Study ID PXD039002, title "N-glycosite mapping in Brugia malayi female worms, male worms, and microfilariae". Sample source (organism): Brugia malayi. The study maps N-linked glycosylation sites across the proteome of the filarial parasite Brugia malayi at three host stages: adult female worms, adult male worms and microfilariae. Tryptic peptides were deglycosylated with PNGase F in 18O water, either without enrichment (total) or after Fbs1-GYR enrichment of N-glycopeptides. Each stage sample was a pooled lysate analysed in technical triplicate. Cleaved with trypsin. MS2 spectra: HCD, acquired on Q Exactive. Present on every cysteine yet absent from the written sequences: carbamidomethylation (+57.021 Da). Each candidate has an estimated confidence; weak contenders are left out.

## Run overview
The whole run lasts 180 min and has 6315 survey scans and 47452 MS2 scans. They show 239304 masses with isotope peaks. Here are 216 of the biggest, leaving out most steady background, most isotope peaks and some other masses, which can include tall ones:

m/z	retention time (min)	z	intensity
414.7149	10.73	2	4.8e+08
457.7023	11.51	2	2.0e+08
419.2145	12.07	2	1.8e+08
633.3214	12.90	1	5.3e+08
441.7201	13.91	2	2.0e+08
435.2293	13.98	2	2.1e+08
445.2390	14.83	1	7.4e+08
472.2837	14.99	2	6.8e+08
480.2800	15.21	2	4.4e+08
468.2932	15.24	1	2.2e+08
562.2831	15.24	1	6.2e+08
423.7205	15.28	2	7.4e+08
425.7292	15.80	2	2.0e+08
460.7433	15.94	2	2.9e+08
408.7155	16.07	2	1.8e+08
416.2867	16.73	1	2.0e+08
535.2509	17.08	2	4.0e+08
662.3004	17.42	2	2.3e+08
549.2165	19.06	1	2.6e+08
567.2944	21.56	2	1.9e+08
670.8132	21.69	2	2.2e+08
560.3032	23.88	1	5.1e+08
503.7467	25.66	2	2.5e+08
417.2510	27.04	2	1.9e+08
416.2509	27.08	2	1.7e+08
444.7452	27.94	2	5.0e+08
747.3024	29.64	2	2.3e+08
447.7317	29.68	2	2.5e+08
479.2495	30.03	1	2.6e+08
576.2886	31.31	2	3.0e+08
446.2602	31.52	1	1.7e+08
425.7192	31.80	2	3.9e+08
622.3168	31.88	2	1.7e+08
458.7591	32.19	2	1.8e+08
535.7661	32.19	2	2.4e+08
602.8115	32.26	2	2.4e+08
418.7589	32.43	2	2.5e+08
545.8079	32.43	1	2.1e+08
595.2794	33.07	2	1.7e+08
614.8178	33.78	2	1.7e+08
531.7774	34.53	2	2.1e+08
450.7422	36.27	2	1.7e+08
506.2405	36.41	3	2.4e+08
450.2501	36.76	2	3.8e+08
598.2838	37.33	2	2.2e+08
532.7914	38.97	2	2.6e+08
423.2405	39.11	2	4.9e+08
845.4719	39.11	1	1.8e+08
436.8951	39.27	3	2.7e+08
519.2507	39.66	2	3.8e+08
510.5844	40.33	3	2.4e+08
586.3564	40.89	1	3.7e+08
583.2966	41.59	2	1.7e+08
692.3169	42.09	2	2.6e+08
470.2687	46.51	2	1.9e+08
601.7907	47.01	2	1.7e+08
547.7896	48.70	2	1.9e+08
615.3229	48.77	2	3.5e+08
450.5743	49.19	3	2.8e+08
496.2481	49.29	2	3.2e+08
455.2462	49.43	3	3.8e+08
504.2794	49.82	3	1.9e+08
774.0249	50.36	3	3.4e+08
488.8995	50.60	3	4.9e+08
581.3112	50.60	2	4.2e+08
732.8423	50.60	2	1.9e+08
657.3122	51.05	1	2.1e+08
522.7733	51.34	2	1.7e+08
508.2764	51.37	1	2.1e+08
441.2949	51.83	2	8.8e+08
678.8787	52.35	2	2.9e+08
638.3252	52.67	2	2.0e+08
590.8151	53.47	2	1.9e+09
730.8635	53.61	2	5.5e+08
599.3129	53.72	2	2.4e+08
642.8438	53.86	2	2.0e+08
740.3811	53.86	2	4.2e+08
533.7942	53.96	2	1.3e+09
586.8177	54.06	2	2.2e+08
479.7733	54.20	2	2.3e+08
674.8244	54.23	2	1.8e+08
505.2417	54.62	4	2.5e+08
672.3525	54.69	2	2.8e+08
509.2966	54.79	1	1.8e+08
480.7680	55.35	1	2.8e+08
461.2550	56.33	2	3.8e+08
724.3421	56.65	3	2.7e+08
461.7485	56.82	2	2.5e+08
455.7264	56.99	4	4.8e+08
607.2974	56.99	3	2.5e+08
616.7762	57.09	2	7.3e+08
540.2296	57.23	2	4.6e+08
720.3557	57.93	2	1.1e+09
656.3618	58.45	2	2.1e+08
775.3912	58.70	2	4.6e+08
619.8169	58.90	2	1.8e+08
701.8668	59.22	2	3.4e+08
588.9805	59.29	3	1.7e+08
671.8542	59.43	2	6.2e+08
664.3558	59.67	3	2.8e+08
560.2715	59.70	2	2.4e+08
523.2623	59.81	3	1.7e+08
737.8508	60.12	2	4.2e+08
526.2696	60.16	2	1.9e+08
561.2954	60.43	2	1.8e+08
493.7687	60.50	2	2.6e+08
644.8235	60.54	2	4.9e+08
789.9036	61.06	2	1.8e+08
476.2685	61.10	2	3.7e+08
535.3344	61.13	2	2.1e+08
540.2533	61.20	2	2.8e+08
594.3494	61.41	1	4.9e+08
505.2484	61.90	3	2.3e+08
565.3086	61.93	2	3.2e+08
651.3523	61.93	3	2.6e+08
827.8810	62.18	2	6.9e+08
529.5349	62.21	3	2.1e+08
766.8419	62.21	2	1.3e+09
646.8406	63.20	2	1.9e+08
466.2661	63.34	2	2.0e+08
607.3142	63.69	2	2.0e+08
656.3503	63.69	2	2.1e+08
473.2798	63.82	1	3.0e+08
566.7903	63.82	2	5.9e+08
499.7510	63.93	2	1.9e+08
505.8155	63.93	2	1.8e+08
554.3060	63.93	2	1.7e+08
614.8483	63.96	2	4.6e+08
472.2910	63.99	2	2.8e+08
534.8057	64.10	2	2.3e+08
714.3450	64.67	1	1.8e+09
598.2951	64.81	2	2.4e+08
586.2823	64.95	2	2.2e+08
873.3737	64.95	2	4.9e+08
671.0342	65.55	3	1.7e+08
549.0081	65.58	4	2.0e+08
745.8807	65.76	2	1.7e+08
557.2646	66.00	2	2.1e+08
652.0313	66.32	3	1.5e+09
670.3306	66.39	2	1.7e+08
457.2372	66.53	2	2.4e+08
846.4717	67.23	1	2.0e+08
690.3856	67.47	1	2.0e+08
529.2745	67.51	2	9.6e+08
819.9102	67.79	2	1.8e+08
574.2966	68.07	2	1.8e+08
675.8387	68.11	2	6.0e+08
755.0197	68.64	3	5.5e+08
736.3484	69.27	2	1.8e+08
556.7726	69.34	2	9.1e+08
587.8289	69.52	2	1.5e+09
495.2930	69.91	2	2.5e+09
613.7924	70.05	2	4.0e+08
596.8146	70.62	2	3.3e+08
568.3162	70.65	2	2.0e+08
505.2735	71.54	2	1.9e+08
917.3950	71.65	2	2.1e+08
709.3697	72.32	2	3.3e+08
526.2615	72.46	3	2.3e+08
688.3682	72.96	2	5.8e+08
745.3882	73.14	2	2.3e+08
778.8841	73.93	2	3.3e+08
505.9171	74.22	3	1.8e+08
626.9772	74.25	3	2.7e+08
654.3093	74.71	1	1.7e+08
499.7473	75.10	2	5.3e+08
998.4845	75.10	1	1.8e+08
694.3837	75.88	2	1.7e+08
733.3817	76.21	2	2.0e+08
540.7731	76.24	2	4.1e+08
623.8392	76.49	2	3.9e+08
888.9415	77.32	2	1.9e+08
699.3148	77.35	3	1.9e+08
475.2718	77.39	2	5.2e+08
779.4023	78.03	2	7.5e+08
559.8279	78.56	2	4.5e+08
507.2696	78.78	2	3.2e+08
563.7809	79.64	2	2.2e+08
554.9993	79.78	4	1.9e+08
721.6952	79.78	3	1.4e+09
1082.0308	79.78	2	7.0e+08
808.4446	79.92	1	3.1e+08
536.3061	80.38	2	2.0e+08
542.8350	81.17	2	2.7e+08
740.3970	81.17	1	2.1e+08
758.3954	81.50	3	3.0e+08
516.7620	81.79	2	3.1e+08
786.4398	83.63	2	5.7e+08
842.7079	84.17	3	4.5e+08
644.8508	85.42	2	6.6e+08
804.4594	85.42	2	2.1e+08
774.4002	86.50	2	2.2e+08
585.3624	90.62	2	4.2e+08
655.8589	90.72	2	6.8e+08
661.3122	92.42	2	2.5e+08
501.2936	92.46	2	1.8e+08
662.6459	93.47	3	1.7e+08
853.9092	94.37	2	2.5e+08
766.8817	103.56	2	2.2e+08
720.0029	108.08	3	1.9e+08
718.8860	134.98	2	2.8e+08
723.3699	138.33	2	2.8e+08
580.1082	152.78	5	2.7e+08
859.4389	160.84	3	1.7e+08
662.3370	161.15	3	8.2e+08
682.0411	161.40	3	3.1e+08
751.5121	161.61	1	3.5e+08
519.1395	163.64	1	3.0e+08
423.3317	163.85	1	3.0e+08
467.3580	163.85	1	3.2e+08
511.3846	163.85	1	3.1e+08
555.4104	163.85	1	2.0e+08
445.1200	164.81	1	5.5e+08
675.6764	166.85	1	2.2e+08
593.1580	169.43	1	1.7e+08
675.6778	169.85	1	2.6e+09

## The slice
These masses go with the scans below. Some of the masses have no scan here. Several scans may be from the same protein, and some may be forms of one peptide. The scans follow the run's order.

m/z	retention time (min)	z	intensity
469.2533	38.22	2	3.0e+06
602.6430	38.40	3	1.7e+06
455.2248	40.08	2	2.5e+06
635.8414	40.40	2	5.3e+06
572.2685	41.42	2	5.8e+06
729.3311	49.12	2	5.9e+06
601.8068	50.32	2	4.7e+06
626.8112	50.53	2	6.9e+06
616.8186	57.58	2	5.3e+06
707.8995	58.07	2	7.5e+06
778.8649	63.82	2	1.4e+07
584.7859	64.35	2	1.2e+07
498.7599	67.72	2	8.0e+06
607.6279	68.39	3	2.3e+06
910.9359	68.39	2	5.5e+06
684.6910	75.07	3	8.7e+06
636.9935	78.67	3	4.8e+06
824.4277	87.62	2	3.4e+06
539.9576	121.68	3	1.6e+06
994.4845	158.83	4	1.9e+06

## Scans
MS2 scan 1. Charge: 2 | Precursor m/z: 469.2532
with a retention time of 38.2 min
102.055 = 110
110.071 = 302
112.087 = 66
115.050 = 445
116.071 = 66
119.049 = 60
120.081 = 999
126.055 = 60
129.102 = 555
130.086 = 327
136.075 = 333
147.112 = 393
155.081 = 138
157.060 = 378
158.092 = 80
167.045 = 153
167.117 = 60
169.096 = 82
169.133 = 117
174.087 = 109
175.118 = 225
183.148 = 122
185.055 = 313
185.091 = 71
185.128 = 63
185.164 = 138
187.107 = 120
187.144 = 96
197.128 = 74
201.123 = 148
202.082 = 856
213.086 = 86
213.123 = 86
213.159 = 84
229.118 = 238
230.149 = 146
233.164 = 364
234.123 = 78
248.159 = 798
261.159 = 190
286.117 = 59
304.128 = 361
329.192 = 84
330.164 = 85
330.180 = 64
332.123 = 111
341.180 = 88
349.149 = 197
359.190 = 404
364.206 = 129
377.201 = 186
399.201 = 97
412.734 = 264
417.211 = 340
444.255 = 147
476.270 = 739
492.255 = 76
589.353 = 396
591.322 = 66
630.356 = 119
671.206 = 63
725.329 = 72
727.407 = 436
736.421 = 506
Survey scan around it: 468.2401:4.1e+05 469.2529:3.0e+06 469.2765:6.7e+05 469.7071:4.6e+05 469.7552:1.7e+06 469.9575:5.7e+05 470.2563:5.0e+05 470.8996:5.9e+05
What each peak is: 120.081 (immonium F); 202.082 (b2); 248.159 (y2); 476.270 (y4); 129.102 (y1-H2O); 736.421 (y6); 359.190 (y3-H2O); 589.353 (y5); 147.112 (y1); 233.164 (int(FI-CO)); 130.086 (y1-NH3); 185.055 (b2-NH3); 229.118 (int(VE)); 349.149 (b3); 261.159 (int(FI)); 377.201 (y3); 201.123 (int(VE-CO)); 230.149 (y2-H2O); 185.164 (int(IV-CO)); 332.123 (b3-NH3); 102.055 (immonium E); 174.087 (a2); 330.164 (int(VET)); 213.159 (int(IV))
Match: SNFIVETK
Confidence in the match: firm
Source protein: BMA-FLN-2, isoform a (bma-fln-2, A0A0H5S7S3)

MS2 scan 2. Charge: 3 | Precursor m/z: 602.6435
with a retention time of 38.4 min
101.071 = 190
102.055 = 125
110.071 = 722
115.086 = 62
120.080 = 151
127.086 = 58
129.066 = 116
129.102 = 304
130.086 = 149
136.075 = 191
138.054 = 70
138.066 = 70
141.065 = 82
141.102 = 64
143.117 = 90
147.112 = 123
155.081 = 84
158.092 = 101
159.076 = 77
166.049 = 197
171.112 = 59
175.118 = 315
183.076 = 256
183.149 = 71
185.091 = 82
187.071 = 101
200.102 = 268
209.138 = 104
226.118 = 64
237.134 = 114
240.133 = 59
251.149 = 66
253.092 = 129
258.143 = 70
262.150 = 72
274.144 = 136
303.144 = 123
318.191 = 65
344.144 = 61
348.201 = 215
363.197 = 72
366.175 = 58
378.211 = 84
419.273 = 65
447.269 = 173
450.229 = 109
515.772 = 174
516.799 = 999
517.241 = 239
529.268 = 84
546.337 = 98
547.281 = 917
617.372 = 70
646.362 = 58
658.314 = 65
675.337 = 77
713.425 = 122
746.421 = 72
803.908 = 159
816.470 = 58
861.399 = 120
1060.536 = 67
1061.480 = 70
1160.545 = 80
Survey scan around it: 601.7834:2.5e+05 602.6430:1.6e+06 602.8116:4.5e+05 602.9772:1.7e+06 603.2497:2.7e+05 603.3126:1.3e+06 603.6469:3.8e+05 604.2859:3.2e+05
What each peak is: 547.281 (y5); 110.071 (immonium H); 175.118 (y1); 200.102 (b2); 183.076 (b2-NH3); 348.201 (int(PLH)); 101.071 (immonium Q); 447.269 (int(PLHV)); 803.908 (y15²⁺); 274.144 (y5²⁺); 102.055 (immonium E); 861.399 (y8); 450.229 (y4); 158.092 (y1-NH3); 546.337 (int(PLHVV)); 529.268 (y5-H2O); 1160.545 (y11); 675.337 (y6); 363.197 (y3); 262.150 (y2); 617.372 (int(PLHVVA)); 1061.480 (y10); 658.314 (y6-NH3); 816.470 (b8); 646.362 (b6)
Match: AQPLHVVAEGEQPSTSR
Confidence in the match: firm
Source protein: BMA-FLN-2, isoform a (bma-fln-2, A0A0H5S7S3)

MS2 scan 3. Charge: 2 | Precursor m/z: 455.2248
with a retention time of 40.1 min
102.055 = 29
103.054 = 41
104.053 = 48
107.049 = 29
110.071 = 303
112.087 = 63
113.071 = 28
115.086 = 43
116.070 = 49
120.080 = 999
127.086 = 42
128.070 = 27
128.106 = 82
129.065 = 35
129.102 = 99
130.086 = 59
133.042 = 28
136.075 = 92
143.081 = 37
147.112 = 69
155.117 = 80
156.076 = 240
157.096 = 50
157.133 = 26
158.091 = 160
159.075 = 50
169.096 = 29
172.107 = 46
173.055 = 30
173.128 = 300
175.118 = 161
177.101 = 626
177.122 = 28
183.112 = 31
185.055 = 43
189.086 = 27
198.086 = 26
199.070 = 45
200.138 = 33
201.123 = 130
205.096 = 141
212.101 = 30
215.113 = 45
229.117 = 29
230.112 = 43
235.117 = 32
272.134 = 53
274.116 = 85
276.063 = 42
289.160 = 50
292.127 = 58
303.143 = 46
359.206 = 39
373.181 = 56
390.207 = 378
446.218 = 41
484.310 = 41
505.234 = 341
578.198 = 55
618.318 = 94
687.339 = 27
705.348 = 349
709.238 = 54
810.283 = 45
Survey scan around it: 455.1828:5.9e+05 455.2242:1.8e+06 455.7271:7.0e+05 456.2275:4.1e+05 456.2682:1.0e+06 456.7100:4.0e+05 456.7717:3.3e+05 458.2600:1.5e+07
What each peak is: 120.080 (immonium F); 177.101 (a2); 390.207 (y4); 705.348 (y7); 505.234 (y5); 173.128 (int(SI-CO)); 175.118 (y1); 158.091 (y1-NH3); 205.096 (b2); 201.123 (int(SI)); 618.318 (y6); 274.116 (b3-H2O); 112.087 (immonium R-NH3); 292.127 (b3); 373.181 (y4-NH3); 272.134 (y3-NH3); 289.160 (y3); 159.075 (int(TG)); 215.113 (y2-NH3); 446.218 (parent-H2O²⁺); 183.112 (int(SI-H2O)); 229.117 (int(ID)); 687.339 (y7-H2O)
Match: GFSIDTGGR
Confidence in the match: firm
Source protein: BMA-FLN-2, isoform a (bma-fln-2, A0A0H5S7S3)

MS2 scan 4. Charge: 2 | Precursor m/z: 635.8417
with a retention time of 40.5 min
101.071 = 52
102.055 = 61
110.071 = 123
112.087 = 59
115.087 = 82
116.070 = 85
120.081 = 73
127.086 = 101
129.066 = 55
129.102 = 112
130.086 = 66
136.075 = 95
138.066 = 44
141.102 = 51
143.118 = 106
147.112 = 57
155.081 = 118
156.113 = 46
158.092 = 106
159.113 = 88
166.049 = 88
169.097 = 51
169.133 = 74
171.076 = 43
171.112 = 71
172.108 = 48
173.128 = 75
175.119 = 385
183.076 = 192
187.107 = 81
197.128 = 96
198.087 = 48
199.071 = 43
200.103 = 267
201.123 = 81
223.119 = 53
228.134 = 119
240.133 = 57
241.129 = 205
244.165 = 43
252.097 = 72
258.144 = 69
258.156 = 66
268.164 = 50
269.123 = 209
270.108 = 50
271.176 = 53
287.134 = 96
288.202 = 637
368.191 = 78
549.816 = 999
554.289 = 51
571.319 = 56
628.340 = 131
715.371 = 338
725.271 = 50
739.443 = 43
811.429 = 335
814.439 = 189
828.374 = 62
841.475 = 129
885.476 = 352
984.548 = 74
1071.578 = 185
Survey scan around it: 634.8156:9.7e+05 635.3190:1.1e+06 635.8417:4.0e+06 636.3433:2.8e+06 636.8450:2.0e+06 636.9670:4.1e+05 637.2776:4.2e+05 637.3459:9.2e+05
What each peak is: 175.119 (y1); 885.476 (y9); 715.371 (y7); 200.103 (b2); 269.123 (b3-H2O); 183.076 (b2-NH3); 814.439 (y8); 1071.578 (y11); 628.340 (y6); 158.092 (y1-NH3); 287.134 (b3); 368.191 (b4-H2O); 984.548 (y10); 258.144 (int(SVA)); 102.055 (immonium E); 112.087 (immonium R-NH3); 240.133 (int(SVA-H2O)); 571.319 (y5); 101.071 (immonium Q); 554.289 (y5-NH3); 268.164 (int(PGL)); 270.108 (b3-NH3); 172.108 (a2)
Match: AQSVAVSGPGLER
Confidence in the match: firm
Source protein: BMA-FLN-2, isoform a (bma-fln-2, A0A0H5S7S3)

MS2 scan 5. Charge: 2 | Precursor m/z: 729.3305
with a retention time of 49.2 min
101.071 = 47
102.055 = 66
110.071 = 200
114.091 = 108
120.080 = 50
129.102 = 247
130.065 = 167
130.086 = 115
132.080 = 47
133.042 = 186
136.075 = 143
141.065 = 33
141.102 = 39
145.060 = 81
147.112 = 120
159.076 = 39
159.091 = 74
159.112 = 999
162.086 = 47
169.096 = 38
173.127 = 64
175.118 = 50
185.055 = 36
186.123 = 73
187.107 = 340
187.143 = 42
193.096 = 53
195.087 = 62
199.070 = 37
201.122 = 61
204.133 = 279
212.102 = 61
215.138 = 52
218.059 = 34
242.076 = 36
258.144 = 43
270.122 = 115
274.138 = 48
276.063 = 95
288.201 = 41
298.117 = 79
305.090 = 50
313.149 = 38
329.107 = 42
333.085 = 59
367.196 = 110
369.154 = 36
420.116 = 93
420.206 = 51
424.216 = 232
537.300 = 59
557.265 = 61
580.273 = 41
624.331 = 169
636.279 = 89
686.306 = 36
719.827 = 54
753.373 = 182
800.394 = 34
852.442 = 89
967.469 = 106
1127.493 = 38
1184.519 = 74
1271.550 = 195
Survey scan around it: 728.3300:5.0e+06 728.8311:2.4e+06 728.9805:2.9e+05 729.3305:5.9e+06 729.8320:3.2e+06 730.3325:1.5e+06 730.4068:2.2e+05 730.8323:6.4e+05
What each peak is: 159.112 (a2); 187.107 (b2); 204.133 (y2); 129.102 (y1-H2O); 424.216 (y4); 1271.550 (y12); 133.042 (immonium C(cam)); 753.373 (y7); 624.331 (y6); 136.075 (immonium Y); 147.112 (y1); 130.086 (y1-NH3); 367.196 (y3); 967.469 (y9); 276.063 (int(CD)); 420.116 (int(SGCD)); 852.442 (y8); 636.279 (y12²⁺); 145.060 (int(SG)); 1184.519 (y11); 186.123 (y2-H2O); 102.055 (immonium E); 173.127 (int(SL-CO)); 201.122 (int(SL)); 537.300 (y5); 333.085 (int(GCD)); 305.090 (int(SGC)); 274.138 (b3); 258.144 (int(SLG)); 169.096 (b2-H2O); 1127.493 (y10); 313.149 (b4-H2O); 218.059 (int(GC))
Match: SVSGCDVESLGYGK
Confidence in the match: firm
Source protein: BMA-FLN-2, isoform a (bma-fln-2, A0A0H5S7S3)

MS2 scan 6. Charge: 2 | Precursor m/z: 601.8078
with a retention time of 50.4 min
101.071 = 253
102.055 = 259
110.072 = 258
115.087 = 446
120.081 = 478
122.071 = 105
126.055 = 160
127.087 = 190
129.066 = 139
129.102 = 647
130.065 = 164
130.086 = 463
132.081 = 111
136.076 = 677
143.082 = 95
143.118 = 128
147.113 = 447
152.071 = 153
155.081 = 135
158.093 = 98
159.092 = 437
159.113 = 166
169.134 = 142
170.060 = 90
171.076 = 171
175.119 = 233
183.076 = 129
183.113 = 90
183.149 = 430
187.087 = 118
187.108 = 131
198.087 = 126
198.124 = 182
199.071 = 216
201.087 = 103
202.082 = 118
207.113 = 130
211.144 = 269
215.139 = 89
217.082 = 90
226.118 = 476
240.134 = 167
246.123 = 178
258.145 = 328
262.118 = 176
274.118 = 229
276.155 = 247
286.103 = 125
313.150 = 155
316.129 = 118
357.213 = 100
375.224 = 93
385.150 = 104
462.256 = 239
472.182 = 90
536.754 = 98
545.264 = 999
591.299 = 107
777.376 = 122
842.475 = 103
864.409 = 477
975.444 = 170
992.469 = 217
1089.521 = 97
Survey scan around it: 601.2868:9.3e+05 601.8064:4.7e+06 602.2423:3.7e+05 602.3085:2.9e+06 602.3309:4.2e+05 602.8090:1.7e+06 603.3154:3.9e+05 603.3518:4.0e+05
What each peak is: 545.264 (y9²⁺); 129.102 (y1-H2O); 864.409 (y7); 130.086 (y1-NH3); 147.113 (y1); 159.092 (immonium W); 183.149 (a2); 258.145 (y2-H2O); 211.144 (b2); 102.055 (immonium E); 101.071 (immonium Q); 276.155 (y2); 462.256 (y4); 992.469 (y8); 975.444 (y8-NH3); 313.150 (int(PQS)); 777.376 (y6); 591.299 (y5); 357.213 (y3-H2O); 536.754 (y9-NH3²⁺); 1089.521 (y9); 375.224 (y3)
Match: LPQSWESVEK
Confidence in the match: firm
Source protein: BMA-FLN-2, isoform a (bma-fln-2, A0A0H5S7S3)

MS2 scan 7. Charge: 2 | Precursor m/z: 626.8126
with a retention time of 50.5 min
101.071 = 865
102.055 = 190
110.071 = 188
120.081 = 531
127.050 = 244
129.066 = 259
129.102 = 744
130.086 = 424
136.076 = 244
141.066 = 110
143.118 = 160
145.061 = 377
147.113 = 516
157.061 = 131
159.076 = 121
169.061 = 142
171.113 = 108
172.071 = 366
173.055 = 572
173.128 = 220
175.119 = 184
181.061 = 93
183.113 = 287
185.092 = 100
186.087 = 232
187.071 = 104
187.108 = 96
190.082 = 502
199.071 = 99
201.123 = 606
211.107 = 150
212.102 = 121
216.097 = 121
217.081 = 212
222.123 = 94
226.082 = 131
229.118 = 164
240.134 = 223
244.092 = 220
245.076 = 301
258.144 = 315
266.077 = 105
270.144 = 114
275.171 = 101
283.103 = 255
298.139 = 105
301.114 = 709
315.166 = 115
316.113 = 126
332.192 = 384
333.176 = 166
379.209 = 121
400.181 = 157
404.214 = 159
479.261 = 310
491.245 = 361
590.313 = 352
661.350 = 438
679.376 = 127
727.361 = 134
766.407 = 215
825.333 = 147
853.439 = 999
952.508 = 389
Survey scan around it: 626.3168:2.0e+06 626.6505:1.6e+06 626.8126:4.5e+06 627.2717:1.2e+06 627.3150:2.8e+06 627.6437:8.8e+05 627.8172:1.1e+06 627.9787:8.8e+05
What each peak is: 853.439 (y8); 101.071 (immonium Q); 129.102 (y1-H2O); 301.114 (b3); 173.055 (b2); 120.081 (immonium F); 147.113 (y1); 130.086 (y1-NH3); 952.508 (y9); 332.192 (y3); 145.061 (a2); 258.144 (y2-NH3); 479.261 (y4); 283.103 (b3-H2O); 766.407 (y7); 400.181 (b4); 679.376 (y6); 315.166 (y3-NH3); 275.171 (y2)
Match: DGQVSSSLFGQK
Confidence in the match: firm
Source protein: BMA-FLN-2, isoform a (bma-fln-2, A0A0H5S7S3)

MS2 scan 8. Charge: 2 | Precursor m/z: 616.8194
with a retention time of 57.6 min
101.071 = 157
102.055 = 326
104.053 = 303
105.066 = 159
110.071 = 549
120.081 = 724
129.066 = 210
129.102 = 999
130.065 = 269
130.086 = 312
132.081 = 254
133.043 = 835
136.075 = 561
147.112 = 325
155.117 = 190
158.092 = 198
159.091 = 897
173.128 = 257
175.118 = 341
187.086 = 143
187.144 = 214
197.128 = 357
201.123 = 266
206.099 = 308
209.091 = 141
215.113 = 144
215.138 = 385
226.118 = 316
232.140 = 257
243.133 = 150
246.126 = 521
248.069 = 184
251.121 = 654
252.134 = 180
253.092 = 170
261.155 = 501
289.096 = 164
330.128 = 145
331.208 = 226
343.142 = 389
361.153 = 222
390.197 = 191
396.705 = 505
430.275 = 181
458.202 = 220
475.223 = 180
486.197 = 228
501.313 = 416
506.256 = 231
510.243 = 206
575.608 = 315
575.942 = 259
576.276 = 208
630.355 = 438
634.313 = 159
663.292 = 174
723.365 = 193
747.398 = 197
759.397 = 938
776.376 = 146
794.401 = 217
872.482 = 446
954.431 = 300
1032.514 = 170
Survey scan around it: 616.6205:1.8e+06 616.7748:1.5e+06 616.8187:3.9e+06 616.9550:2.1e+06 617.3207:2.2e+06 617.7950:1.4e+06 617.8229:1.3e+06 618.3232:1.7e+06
What each peak is: 759.397 (y7); 133.043 (immonium C(cam)); 872.482 (y8); 630.355 (y6); 501.313 (y5); 343.142 (b3-H2O); 175.118 (y1); 102.055 (immonium E); 201.123 (b2); 173.128 (a2); 232.140 (y2); 331.208 (y3); 361.153 (b3); 158.092 (y1-NH3); 430.275 (y4); 1032.514 (y9); 330.128 (int(EEA)); 215.113 (y2-NH3)
Match: LSCIEEAVVGR
Confidence in the match: firm
Source protein: BMA-FLN-2, isoform a (bma-fln-2, A0A0H5S7S3)

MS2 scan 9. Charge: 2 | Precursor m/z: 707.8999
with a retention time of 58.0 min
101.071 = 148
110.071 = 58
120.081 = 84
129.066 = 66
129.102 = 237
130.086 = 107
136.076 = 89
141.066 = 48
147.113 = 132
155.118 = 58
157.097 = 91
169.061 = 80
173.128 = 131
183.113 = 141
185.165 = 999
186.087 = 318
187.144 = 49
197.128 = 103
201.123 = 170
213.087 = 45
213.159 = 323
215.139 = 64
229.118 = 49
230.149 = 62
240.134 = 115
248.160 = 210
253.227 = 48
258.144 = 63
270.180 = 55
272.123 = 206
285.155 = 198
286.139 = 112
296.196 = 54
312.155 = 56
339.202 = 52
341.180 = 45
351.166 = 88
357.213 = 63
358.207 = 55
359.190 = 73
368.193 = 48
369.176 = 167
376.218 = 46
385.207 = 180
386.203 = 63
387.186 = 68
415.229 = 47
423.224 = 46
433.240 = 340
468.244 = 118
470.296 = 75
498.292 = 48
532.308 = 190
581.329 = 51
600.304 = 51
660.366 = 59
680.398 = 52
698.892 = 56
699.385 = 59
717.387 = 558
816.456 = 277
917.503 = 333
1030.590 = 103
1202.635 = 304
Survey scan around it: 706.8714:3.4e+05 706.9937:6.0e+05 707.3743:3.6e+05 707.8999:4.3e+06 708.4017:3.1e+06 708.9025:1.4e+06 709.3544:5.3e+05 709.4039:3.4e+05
What each peak is: 185.165 (a2); 717.387 (y7); 433.240 (y4); 917.503 (y9); 213.159 (b2); 186.087 (int(GQ)); 1202.635 (y12); 816.456 (y8); 129.102 (y1-H2O); 248.160 (y2); 272.123 (int(VGD)); 285.155 (int(VGQ)); 532.308 (y5); 385.207 (b4); 201.123 (int(TV)); 101.071 (immonium Q); 183.113 (int(TV-H2O)); 147.113 (y1); 173.128 (int(TV-CO)); 240.134 (int(TVG-H2O)); 286.139 (int(GDL)); 130.086 (y1-NH3); 197.128 (int(LT-H2O)); 1030.590 (y10); 157.097 (int(VG)); 470.296 (a5); 359.190 (y3-NH3); 387.186 (int(GDLT)); 215.139 (int(LT)); 386.203 (int(TVGQ)); 258.144 (int(TVG)); 357.213 (a4); 230.149 (y2-H2O); 660.366 (y6); 699.385 (parent-NH3²⁺); 698.892 (parent-H2O²⁺); 358.207 (y3-H2O); 270.180 (b3); 680.398 (b7-H2O); 581.329 (b6-H2O); 187.144 (int(LT-CO)); 229.118 (int(DL)); 498.292 (b5); 415.229 (y4-H2O); 376.218 (y3)
Match: LVGDLTVGQVGQTK
Confidence in the match: firm
Source protein: BMA-FLN-2, isoform a (bma-fln-2, A0A0H5S7S3)

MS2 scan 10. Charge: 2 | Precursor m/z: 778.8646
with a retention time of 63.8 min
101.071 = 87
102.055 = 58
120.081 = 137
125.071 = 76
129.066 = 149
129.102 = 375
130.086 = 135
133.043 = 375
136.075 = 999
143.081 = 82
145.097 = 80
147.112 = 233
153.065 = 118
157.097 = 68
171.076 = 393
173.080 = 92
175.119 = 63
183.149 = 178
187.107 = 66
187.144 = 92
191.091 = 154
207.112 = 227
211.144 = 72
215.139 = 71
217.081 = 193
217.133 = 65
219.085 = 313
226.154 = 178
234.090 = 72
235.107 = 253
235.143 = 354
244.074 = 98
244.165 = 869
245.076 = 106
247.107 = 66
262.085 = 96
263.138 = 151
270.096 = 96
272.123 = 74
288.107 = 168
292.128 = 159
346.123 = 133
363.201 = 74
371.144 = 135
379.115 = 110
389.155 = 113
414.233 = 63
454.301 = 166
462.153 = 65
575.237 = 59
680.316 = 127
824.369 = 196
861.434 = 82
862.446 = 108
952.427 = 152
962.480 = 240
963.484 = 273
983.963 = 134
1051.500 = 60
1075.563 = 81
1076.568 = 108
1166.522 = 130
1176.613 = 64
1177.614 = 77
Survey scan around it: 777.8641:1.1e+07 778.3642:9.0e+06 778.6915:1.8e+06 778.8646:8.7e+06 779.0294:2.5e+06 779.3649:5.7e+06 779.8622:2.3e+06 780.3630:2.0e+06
What each peak is: 136.075 (immonium Y); 133.043 (immonium C(cam)); 235.107 (b2); 207.112 (a2); 824.369 (y7); 292.128 (b3); 952.427 (y8); 120.081 (immonium F); 1166.522 (y10); 680.316 (y5); 101.071 (immonium Q); 272.123 (int(GVD)); 175.119 (y1); 1051.500 (y9)
Match: YAGVDVQGSPFTCR
Confidence in the match: firm
Source protein: BMA-FLN-2, isoform a (bma-fln-2, A0A0H5S7S3)

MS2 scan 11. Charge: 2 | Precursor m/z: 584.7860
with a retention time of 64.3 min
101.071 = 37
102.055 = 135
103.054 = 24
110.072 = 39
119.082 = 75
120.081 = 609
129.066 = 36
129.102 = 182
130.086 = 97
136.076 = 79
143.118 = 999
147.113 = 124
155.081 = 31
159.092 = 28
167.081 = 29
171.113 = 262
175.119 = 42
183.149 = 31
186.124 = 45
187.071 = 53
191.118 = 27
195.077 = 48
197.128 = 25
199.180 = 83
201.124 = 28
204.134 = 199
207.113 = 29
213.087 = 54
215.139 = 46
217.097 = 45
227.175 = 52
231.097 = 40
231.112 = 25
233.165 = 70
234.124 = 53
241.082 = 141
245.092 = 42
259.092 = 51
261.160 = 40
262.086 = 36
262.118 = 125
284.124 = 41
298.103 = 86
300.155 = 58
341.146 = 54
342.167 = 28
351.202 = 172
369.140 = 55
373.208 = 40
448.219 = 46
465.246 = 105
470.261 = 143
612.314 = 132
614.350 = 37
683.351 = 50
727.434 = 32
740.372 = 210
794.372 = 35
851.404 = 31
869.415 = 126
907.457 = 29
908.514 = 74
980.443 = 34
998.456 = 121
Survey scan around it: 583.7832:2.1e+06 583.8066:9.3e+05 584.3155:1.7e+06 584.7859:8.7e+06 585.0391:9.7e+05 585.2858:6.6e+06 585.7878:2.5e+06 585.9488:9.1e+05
What each peak is: 143.118 (a2); 120.081 (immonium F); 171.113 (b2); 740.372 (y7); 204.134 (y2); 129.102 (y1-H2O); 351.202 (y3); 241.082 (int(EE-H2O)); 102.055 (immonium E); 612.314 (y5); 869.415 (y8); 262.118 (int(FN)); 147.113 (y1); 998.456 (y9); 465.246 (y4); 130.086 (y1-NH3); 300.155 (b3); 234.124 (int(FN-CO)); 187.071 (int(EG)); 259.092 (int(EE)); 683.351 (y6); 448.219 (y4-NH3); 186.124 (y2-H2O); 231.097 (int(EE-CO)); 101.071 (int(GA-CO)); 129.066 (int(GA)); 980.443 (y9-H2O); 851.404 (y8-H2O)
Match: GIEEGAFNFGK
Confidence in the match: firm
Source protein: BMA-FLN-2, isoform a (bma-fln-2, A0A0H5S7S3)

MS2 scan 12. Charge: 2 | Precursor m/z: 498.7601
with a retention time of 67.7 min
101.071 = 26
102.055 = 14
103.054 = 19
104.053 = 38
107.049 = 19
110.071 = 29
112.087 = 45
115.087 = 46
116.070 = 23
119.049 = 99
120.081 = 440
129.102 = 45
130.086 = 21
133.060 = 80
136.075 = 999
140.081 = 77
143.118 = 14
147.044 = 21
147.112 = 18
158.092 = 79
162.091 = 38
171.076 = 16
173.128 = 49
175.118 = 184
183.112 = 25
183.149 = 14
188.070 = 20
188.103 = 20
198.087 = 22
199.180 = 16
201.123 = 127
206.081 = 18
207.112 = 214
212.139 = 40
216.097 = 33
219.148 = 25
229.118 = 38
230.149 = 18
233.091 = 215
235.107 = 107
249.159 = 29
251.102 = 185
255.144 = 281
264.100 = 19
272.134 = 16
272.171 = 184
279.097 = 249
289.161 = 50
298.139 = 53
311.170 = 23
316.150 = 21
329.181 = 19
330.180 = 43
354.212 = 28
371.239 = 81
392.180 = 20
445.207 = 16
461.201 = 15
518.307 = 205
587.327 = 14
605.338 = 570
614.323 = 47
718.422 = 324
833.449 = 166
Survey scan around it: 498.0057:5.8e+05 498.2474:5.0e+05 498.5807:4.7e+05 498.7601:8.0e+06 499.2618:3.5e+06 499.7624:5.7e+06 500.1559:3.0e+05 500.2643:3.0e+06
What each peak is: 136.075 (immonium Y); 605.338 (y5); 120.081 (immonium F); 718.422 (y6); 255.144 (y2-NH3); 279.097 (b2); 207.112 (int(SF-CO)); 518.307 (y4); 251.102 (a2); 272.171 (y2); 175.118 (y1); 833.449 (y7); 201.123 (int(IS)); 235.107 (int(SF)); 371.239 (y3); 158.092 (y1-NH3); 298.139 (int(DIS-H2O)); 173.128 (int(IS-CO)); 112.087 (immonium R-NH3); 229.118 (int(DI)); 354.212 (y3-NH3); 183.112 (int(IS-H2O)); 316.150 (int(DIS)); 392.180 (b3); 461.201 (b4-H2O); 587.327 (y5-H2O)
Match: YDISFVPR
Confidence in the match: firm
Source protein: BMA-FLN-2, isoform a (bma-fln-2, A0A0H5S7S3)

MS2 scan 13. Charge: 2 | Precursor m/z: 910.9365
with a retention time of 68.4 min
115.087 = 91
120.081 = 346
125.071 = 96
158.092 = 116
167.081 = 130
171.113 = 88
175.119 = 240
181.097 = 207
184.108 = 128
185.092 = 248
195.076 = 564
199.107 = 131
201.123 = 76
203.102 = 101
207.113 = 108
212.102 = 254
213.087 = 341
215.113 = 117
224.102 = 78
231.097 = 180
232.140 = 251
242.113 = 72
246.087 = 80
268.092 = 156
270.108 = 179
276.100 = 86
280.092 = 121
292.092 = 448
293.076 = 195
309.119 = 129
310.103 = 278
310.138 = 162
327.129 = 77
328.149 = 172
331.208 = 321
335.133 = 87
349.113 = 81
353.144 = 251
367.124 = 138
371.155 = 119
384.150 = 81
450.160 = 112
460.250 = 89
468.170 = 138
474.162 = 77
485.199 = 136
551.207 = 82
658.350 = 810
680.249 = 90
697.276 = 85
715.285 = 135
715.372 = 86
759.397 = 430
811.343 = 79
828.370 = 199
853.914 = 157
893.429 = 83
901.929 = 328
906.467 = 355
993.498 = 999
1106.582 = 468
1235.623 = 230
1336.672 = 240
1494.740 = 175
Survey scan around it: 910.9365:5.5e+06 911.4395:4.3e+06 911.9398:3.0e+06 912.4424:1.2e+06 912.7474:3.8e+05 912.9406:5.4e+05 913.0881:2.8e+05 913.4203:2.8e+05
What each peak is: 993.498 (y9); 658.350 (y6); 195.076 (b2-NH3); 1106.582 (y10); 759.397 (y7); 906.467 (y8); 120.081 (immonium F); 213.087 (int(PD)); 901.929 (parent-H2O²⁺); 331.208 (y3); 310.103 (b3-NH3); 212.102 (b2); 232.140 (y2); 185.092 (int(PD-CO)); 175.119 (y1); 1336.672 (y12); 1235.623 (y11); 181.097 (int(TP-H2O)); 828.370 (b8); 231.097 (int(TE)); 270.108 (int(PDG)); 1494.740 (y14); 328.149 (int(PTE)); 310.138 (int(PTE-H2O)); 853.914 (y16²⁺); 468.170 (b5-NH3); 367.124 (b4-NH3); 485.199 (b5); 715.285 (b7); 199.107 (int(TP)); 309.119 (b3-H2O); 184.108 (a2); 371.155 (int(PDGT)); 215.113 (y2-NH3); 158.092 (y1-NH3); 203.102 (int(TT)); 460.250 (y4); 171.113 (int(TP-CO)); 697.276 (b7-H2O); 384.150 (b4); 811.343 (b8-NH3); 327.129 (b3); 201.123 (int(IS))
Match: NPDGTTEISFTPTEVGR
Confidence in the match: firm
Source protein: BMA-FLN-2, isoform a (bma-fln-2, A0A0H5S7S3)

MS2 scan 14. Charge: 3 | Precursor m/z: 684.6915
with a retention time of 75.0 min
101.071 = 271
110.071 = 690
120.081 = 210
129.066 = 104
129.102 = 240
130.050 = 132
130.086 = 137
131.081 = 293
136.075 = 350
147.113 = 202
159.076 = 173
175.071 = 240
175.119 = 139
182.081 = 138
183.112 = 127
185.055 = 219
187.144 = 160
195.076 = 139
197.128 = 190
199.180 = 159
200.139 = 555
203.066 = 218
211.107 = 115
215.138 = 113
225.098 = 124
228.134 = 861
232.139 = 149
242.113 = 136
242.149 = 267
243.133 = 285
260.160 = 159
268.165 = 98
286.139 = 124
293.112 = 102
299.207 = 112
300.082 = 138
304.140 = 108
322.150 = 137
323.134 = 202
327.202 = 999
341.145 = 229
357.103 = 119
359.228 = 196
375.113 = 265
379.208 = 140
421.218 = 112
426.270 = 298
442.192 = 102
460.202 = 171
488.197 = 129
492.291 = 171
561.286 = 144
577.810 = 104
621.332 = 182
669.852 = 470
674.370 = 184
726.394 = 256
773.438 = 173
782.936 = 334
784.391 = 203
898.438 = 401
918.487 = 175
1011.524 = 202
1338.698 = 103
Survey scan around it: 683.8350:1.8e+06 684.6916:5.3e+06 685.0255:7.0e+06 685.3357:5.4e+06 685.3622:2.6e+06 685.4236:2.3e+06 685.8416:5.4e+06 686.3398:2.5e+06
What each peak is: 110.071 (immonium H); 200.139 (y2-H2O); 669.852 (y13²⁺); 782.936 (y15²⁺); 101.071 (immonium Q); 375.113 (b4); 726.394 (y14²⁺); 175.071 (a2); 129.102 (y1-H2O); 185.055 (b2-H2O); 203.066 (b2); 147.113 (y1); 621.332 (y12²⁺); 918.487 (y9); 460.202 (a5); 300.082 (b3-H2O); 322.150 (int(PSH)); 130.086 (y1-NH3); 488.197 (b5); 286.139 (int(DGI)); 357.103 (b4-H2O); 421.218 (int(PSHV)); 304.140 (int(PSH-H2O)); 577.810 (y11²⁺); 1338.698 (y13)
Match: DSDGIIIPSHVAQLETGTAK
Confidence in the match: good
Source protein: BMA-FLN-2, isoform a (bma-fln-2, A0A0H5S7S3)

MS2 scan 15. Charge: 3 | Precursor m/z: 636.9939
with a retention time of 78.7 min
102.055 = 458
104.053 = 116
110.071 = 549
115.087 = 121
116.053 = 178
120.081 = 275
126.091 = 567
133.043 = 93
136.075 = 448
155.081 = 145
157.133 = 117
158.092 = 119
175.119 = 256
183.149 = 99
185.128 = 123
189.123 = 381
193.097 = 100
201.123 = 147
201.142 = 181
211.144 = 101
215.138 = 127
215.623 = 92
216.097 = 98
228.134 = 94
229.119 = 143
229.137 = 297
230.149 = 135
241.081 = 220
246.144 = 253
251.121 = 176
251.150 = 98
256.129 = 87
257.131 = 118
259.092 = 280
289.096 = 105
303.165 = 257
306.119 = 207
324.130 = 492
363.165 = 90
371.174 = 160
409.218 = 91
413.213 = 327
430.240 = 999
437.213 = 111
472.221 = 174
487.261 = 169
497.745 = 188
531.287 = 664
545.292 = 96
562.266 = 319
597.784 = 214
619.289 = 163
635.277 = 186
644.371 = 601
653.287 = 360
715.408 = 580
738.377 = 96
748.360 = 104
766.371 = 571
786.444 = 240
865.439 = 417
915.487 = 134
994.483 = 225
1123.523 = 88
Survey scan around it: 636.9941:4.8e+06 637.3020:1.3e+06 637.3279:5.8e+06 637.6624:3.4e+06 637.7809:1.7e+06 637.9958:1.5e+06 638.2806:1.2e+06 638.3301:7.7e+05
What each peak is: 430.240 (y4); 531.287 (y5); 644.371 (y6); 715.408 (y7); 766.371 (b7); 110.071 (immonium H); 324.130 (b3); 102.055 (a1); 865.439 (b8); 653.287 (b6); 413.213 (y4-NH3); 562.266 (b10²⁺); 259.092 (int(EE)); 175.119 (y1); 786.444 (y8); 994.483 (b9); 241.081 (int(EE-H2O)); 597.784 (b11²⁺); 306.119 (b3-H2O); 497.745 (b9²⁺); 635.277 (b6-H2O); 201.123 (int(DI-CO)); 155.081 (int(PG)); 229.119 (int(DI)); 915.487 (y9); 215.138 (int(IT)); 185.128 (int(AL)); 158.092 (y1-NH3); 157.133 (int(AL-CO)); 437.213 (b4); 748.360 (b7-H2O); 251.150 (int(HI)); 738.377 (a7); 215.623 (y4²⁺); 409.218 (a4); 1123.523 (b10); 256.129 (int(TPG))
Match: EGHITDIVEEAALTPGTR
Confidence in the match: firm
Source protein: BMA-FLN-2, isoform a (bma-fln-2, A0A0H5S7S3)

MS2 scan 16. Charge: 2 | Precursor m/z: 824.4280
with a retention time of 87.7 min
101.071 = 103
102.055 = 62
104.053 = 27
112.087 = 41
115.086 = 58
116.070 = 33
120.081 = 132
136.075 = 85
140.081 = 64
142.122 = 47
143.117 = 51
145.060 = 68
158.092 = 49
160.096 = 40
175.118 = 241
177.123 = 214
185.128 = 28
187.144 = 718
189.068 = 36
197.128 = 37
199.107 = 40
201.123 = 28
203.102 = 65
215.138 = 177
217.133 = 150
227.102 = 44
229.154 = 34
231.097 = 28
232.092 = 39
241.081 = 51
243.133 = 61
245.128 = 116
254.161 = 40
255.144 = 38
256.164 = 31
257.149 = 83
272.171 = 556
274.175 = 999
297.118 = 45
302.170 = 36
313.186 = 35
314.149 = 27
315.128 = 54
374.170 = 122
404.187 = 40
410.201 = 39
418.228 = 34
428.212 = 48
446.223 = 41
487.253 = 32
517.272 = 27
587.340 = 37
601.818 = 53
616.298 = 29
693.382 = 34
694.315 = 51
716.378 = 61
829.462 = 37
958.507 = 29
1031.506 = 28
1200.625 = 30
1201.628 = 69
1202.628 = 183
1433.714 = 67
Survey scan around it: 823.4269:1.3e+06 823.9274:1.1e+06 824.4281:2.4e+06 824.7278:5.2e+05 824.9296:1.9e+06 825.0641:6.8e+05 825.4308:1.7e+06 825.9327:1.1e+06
What each peak is: 274.175 (a3); 187.144 (a2); 272.171 (y2); 175.118 (y1); 1202.628 (y10 2nd isotope); 215.138 (b2); 217.133 (int(PF-CO)); 120.081 (immonium F); 374.170 (int(PFE)); 245.128 (int(PF)); 1201.628 (y10 isotope); 145.060 (int(SG)); 102.055 (immonium E); 243.133 (int(EI)); 158.092 (y1-NH3); 428.212 (b5-H2O); 446.223 (b5); 112.087 (immonium R-NH3); 254.161 (y2-H2O); 232.092 (int(SGS)); 255.144 (y2-NH3); 197.128 (b2-H2O); 302.170 (b3); 418.228 (a5); 487.253 (int(PFEI)); 1200.625 (y10); 616.298 (int(PFEIE)); 201.123 (int(IS))
Match: TISGSPFEIEVVDPR picked at isotope +2
Confidence in the match: tentative
Source protein: BMA-FLN-2, isoform a (bma-fln-2, A0A0H5S7S3), if the peptide is right

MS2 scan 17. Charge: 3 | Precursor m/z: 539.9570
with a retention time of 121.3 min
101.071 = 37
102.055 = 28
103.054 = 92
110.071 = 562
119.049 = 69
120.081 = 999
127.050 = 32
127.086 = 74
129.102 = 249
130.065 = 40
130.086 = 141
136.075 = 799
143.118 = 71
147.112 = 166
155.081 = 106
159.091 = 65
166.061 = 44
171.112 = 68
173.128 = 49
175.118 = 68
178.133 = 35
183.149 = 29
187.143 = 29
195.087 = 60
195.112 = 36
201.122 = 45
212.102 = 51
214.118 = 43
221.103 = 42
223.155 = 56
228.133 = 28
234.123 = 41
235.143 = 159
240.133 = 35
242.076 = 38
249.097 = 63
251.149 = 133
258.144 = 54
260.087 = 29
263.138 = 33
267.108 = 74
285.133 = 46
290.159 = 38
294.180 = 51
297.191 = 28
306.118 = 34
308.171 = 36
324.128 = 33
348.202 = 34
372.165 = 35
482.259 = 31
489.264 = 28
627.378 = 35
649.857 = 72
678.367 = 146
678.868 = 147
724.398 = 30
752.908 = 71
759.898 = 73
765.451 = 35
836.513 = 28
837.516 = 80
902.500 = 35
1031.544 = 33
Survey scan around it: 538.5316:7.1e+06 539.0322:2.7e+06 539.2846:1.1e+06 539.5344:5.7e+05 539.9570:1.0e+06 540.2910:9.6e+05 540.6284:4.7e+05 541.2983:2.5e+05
What each peak is: 120.081 (immonium F); 136.075 (immonium Y); 110.071 (immonium H); 129.102 (y1-H2O); 147.112 (y1); 235.143 (a2); 678.868 (y13²⁺ isotope); 678.367 (y13²⁺); 130.086 (y1-NH3); 155.081 (int(GP)); 267.108 (int(EH)); 127.086 (int(GP-CO)); 759.898 (y14²⁺); 649.857 (y12²⁺); 143.118 (int(GI-CO)); 171.112 (int(GI)); 249.097 (int(EH-H2O)); 195.087 (int(HG)); 212.102 (int(GPG)); 294.180 (y2); 173.128 (int(LS-CO)); 201.122 (int(LS)); 308.171 (int(HGI)); 765.451 (y7); 902.500 (y8); 306.118 (int(EHG-H2O)); 324.128 (int(EHG)); 1031.544 (y9); 263.138 (b2); 482.259 (y4); 102.055 (immonium E)
Match: VYGPGIEHGILSTFK
Confidence in the match: firm
Source protein: BMA-FLN-2, isoform a (bma-fln-2, A0A0H5S7S3)

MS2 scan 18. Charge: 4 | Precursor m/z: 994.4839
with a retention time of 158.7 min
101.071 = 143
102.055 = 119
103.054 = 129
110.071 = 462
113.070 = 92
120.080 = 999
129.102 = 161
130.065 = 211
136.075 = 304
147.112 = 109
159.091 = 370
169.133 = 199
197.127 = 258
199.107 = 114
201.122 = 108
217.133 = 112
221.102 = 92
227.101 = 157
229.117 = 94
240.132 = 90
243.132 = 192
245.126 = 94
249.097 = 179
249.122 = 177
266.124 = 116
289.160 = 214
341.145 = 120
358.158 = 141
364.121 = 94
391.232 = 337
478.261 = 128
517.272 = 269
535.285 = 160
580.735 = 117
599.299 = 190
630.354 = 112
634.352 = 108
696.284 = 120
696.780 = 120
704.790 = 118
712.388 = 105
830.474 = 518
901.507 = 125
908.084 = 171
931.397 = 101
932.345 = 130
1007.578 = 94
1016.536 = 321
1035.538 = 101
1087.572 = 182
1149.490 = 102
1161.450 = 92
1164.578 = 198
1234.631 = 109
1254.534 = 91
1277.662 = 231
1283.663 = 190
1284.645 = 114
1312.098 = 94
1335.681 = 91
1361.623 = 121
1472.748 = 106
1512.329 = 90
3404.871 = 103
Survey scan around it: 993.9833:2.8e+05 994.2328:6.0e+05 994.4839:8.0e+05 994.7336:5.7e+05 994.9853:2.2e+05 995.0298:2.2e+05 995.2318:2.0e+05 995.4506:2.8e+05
What each peak is: 120.080 (immonium F); 830.474 (y8); 110.071 (immonium H); 159.091 (immonium W); 391.232 (y3); 1016.536 (y10); 136.075 (immonium Y); 517.272 (y5-H2O); 197.127 (int(PV)); 169.133 (int(PV-CO)); 243.132 (int(IE)); 1087.572 (y11); 249.097 (b2-NH3); 249.122 (int(FT)); 129.102 (y1-H2O); 535.285 (y5); 227.101 (int(PE)); 101.071 (a1); 932.345 (b7); 478.261 (y4); 901.507 (y9); 1361.623 (b23-NH3²⁺); 696.284 (b11-NH3²⁺); 696.780 (b11-NH3²⁺ isotope); 341.145 (int(PEN)); 102.055 (immonium E); 704.790 (b11²⁺); 580.735 (b9²⁺); 266.124 (b2); 199.107 (int(TP)); 217.133 (int(PF-CO)); 1234.631 (y12); 147.112 (y1); 634.352 (y6); 201.122 (int(VE-CO)); 931.397 (b15²⁺); 229.117 (int(VE)); 364.121 (b3-NH3); 245.126 (int(PF)); 1335.681 (y13)
Match: QHDDSYWVEFTPENIGVHQIEITFADAPVVGSPFK picked at isotope +2
Confidence in the match: good
Source protein: BMA-FLN-2, isoform a (bma-fln-2, A0A0H5S7S3)

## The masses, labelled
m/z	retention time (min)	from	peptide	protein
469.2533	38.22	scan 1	SNFIVETK	bma-fln-2
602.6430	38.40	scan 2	AQPLHVVAEGEQPSTSR	bma-fln-2
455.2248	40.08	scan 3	GFSIDTGGR	bma-fln-2
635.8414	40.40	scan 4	AQSVAVSGPGLER	bma-fln-2
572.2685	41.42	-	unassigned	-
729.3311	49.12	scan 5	SVSGCDVESLGYGK	bma-fln-2
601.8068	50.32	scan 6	LPQSWESVEK	bma-fln-2
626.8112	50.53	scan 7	DGQVSSSLFGQK	bma-fln-2
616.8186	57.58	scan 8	LSCIEEAVVGR	bma-fln-2
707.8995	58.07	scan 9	LVGDLTVGQVGQTK	bma-fln-2
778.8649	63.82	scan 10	YAGVDVQGSPFTCR	bma-fln-2
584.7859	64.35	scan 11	GIEEGAFNFGK	bma-fln-2
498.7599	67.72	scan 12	YDISFVPR	bma-fln-2
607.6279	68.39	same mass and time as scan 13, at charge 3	NPDGTTEISFTPTEVGR	bma-fln-2
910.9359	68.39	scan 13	NPDGTTEISFTPTEVGR	bma-fln-2
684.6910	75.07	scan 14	DSDGIIIPSHVAQLETGTAK	bma-fln-2
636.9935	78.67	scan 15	EGHITDIVEEAALTPGTR	bma-fln-2
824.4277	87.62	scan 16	TISGSPFEIEVVDPR picked at isotope +2 (uncertain)	bma-fln-2, if the peptide is right
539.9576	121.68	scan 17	VYGPGIEHGILSTFK	bma-fln-2
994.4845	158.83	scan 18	QHDDSYWVEFTPENIGVHQIEITFADAPVVGSPFK picked at isotope +2	bma-fln-2

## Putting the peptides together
- Scans 1, 2, 3, 4, 5, 6, 7, 8, 9, 10, 11, 12, 13, 14, 15, 17 and 18: 17 peptides of BMA-FLN-2, isoform a (bma-fln-2, A0A0H5S7S3). These scans cover residues 1002-1011, 1125-1142, 1217-1227, 1359-1378, 1548-1561, 1617-1624, 1652-1664, 1751-1761, 1858-1880, 2263-2297, 2446-2462, 2535-2548, 2575-2591, 2655-2666 and 2819-2841 of its 3006 residues. Scan 16 may belong here too.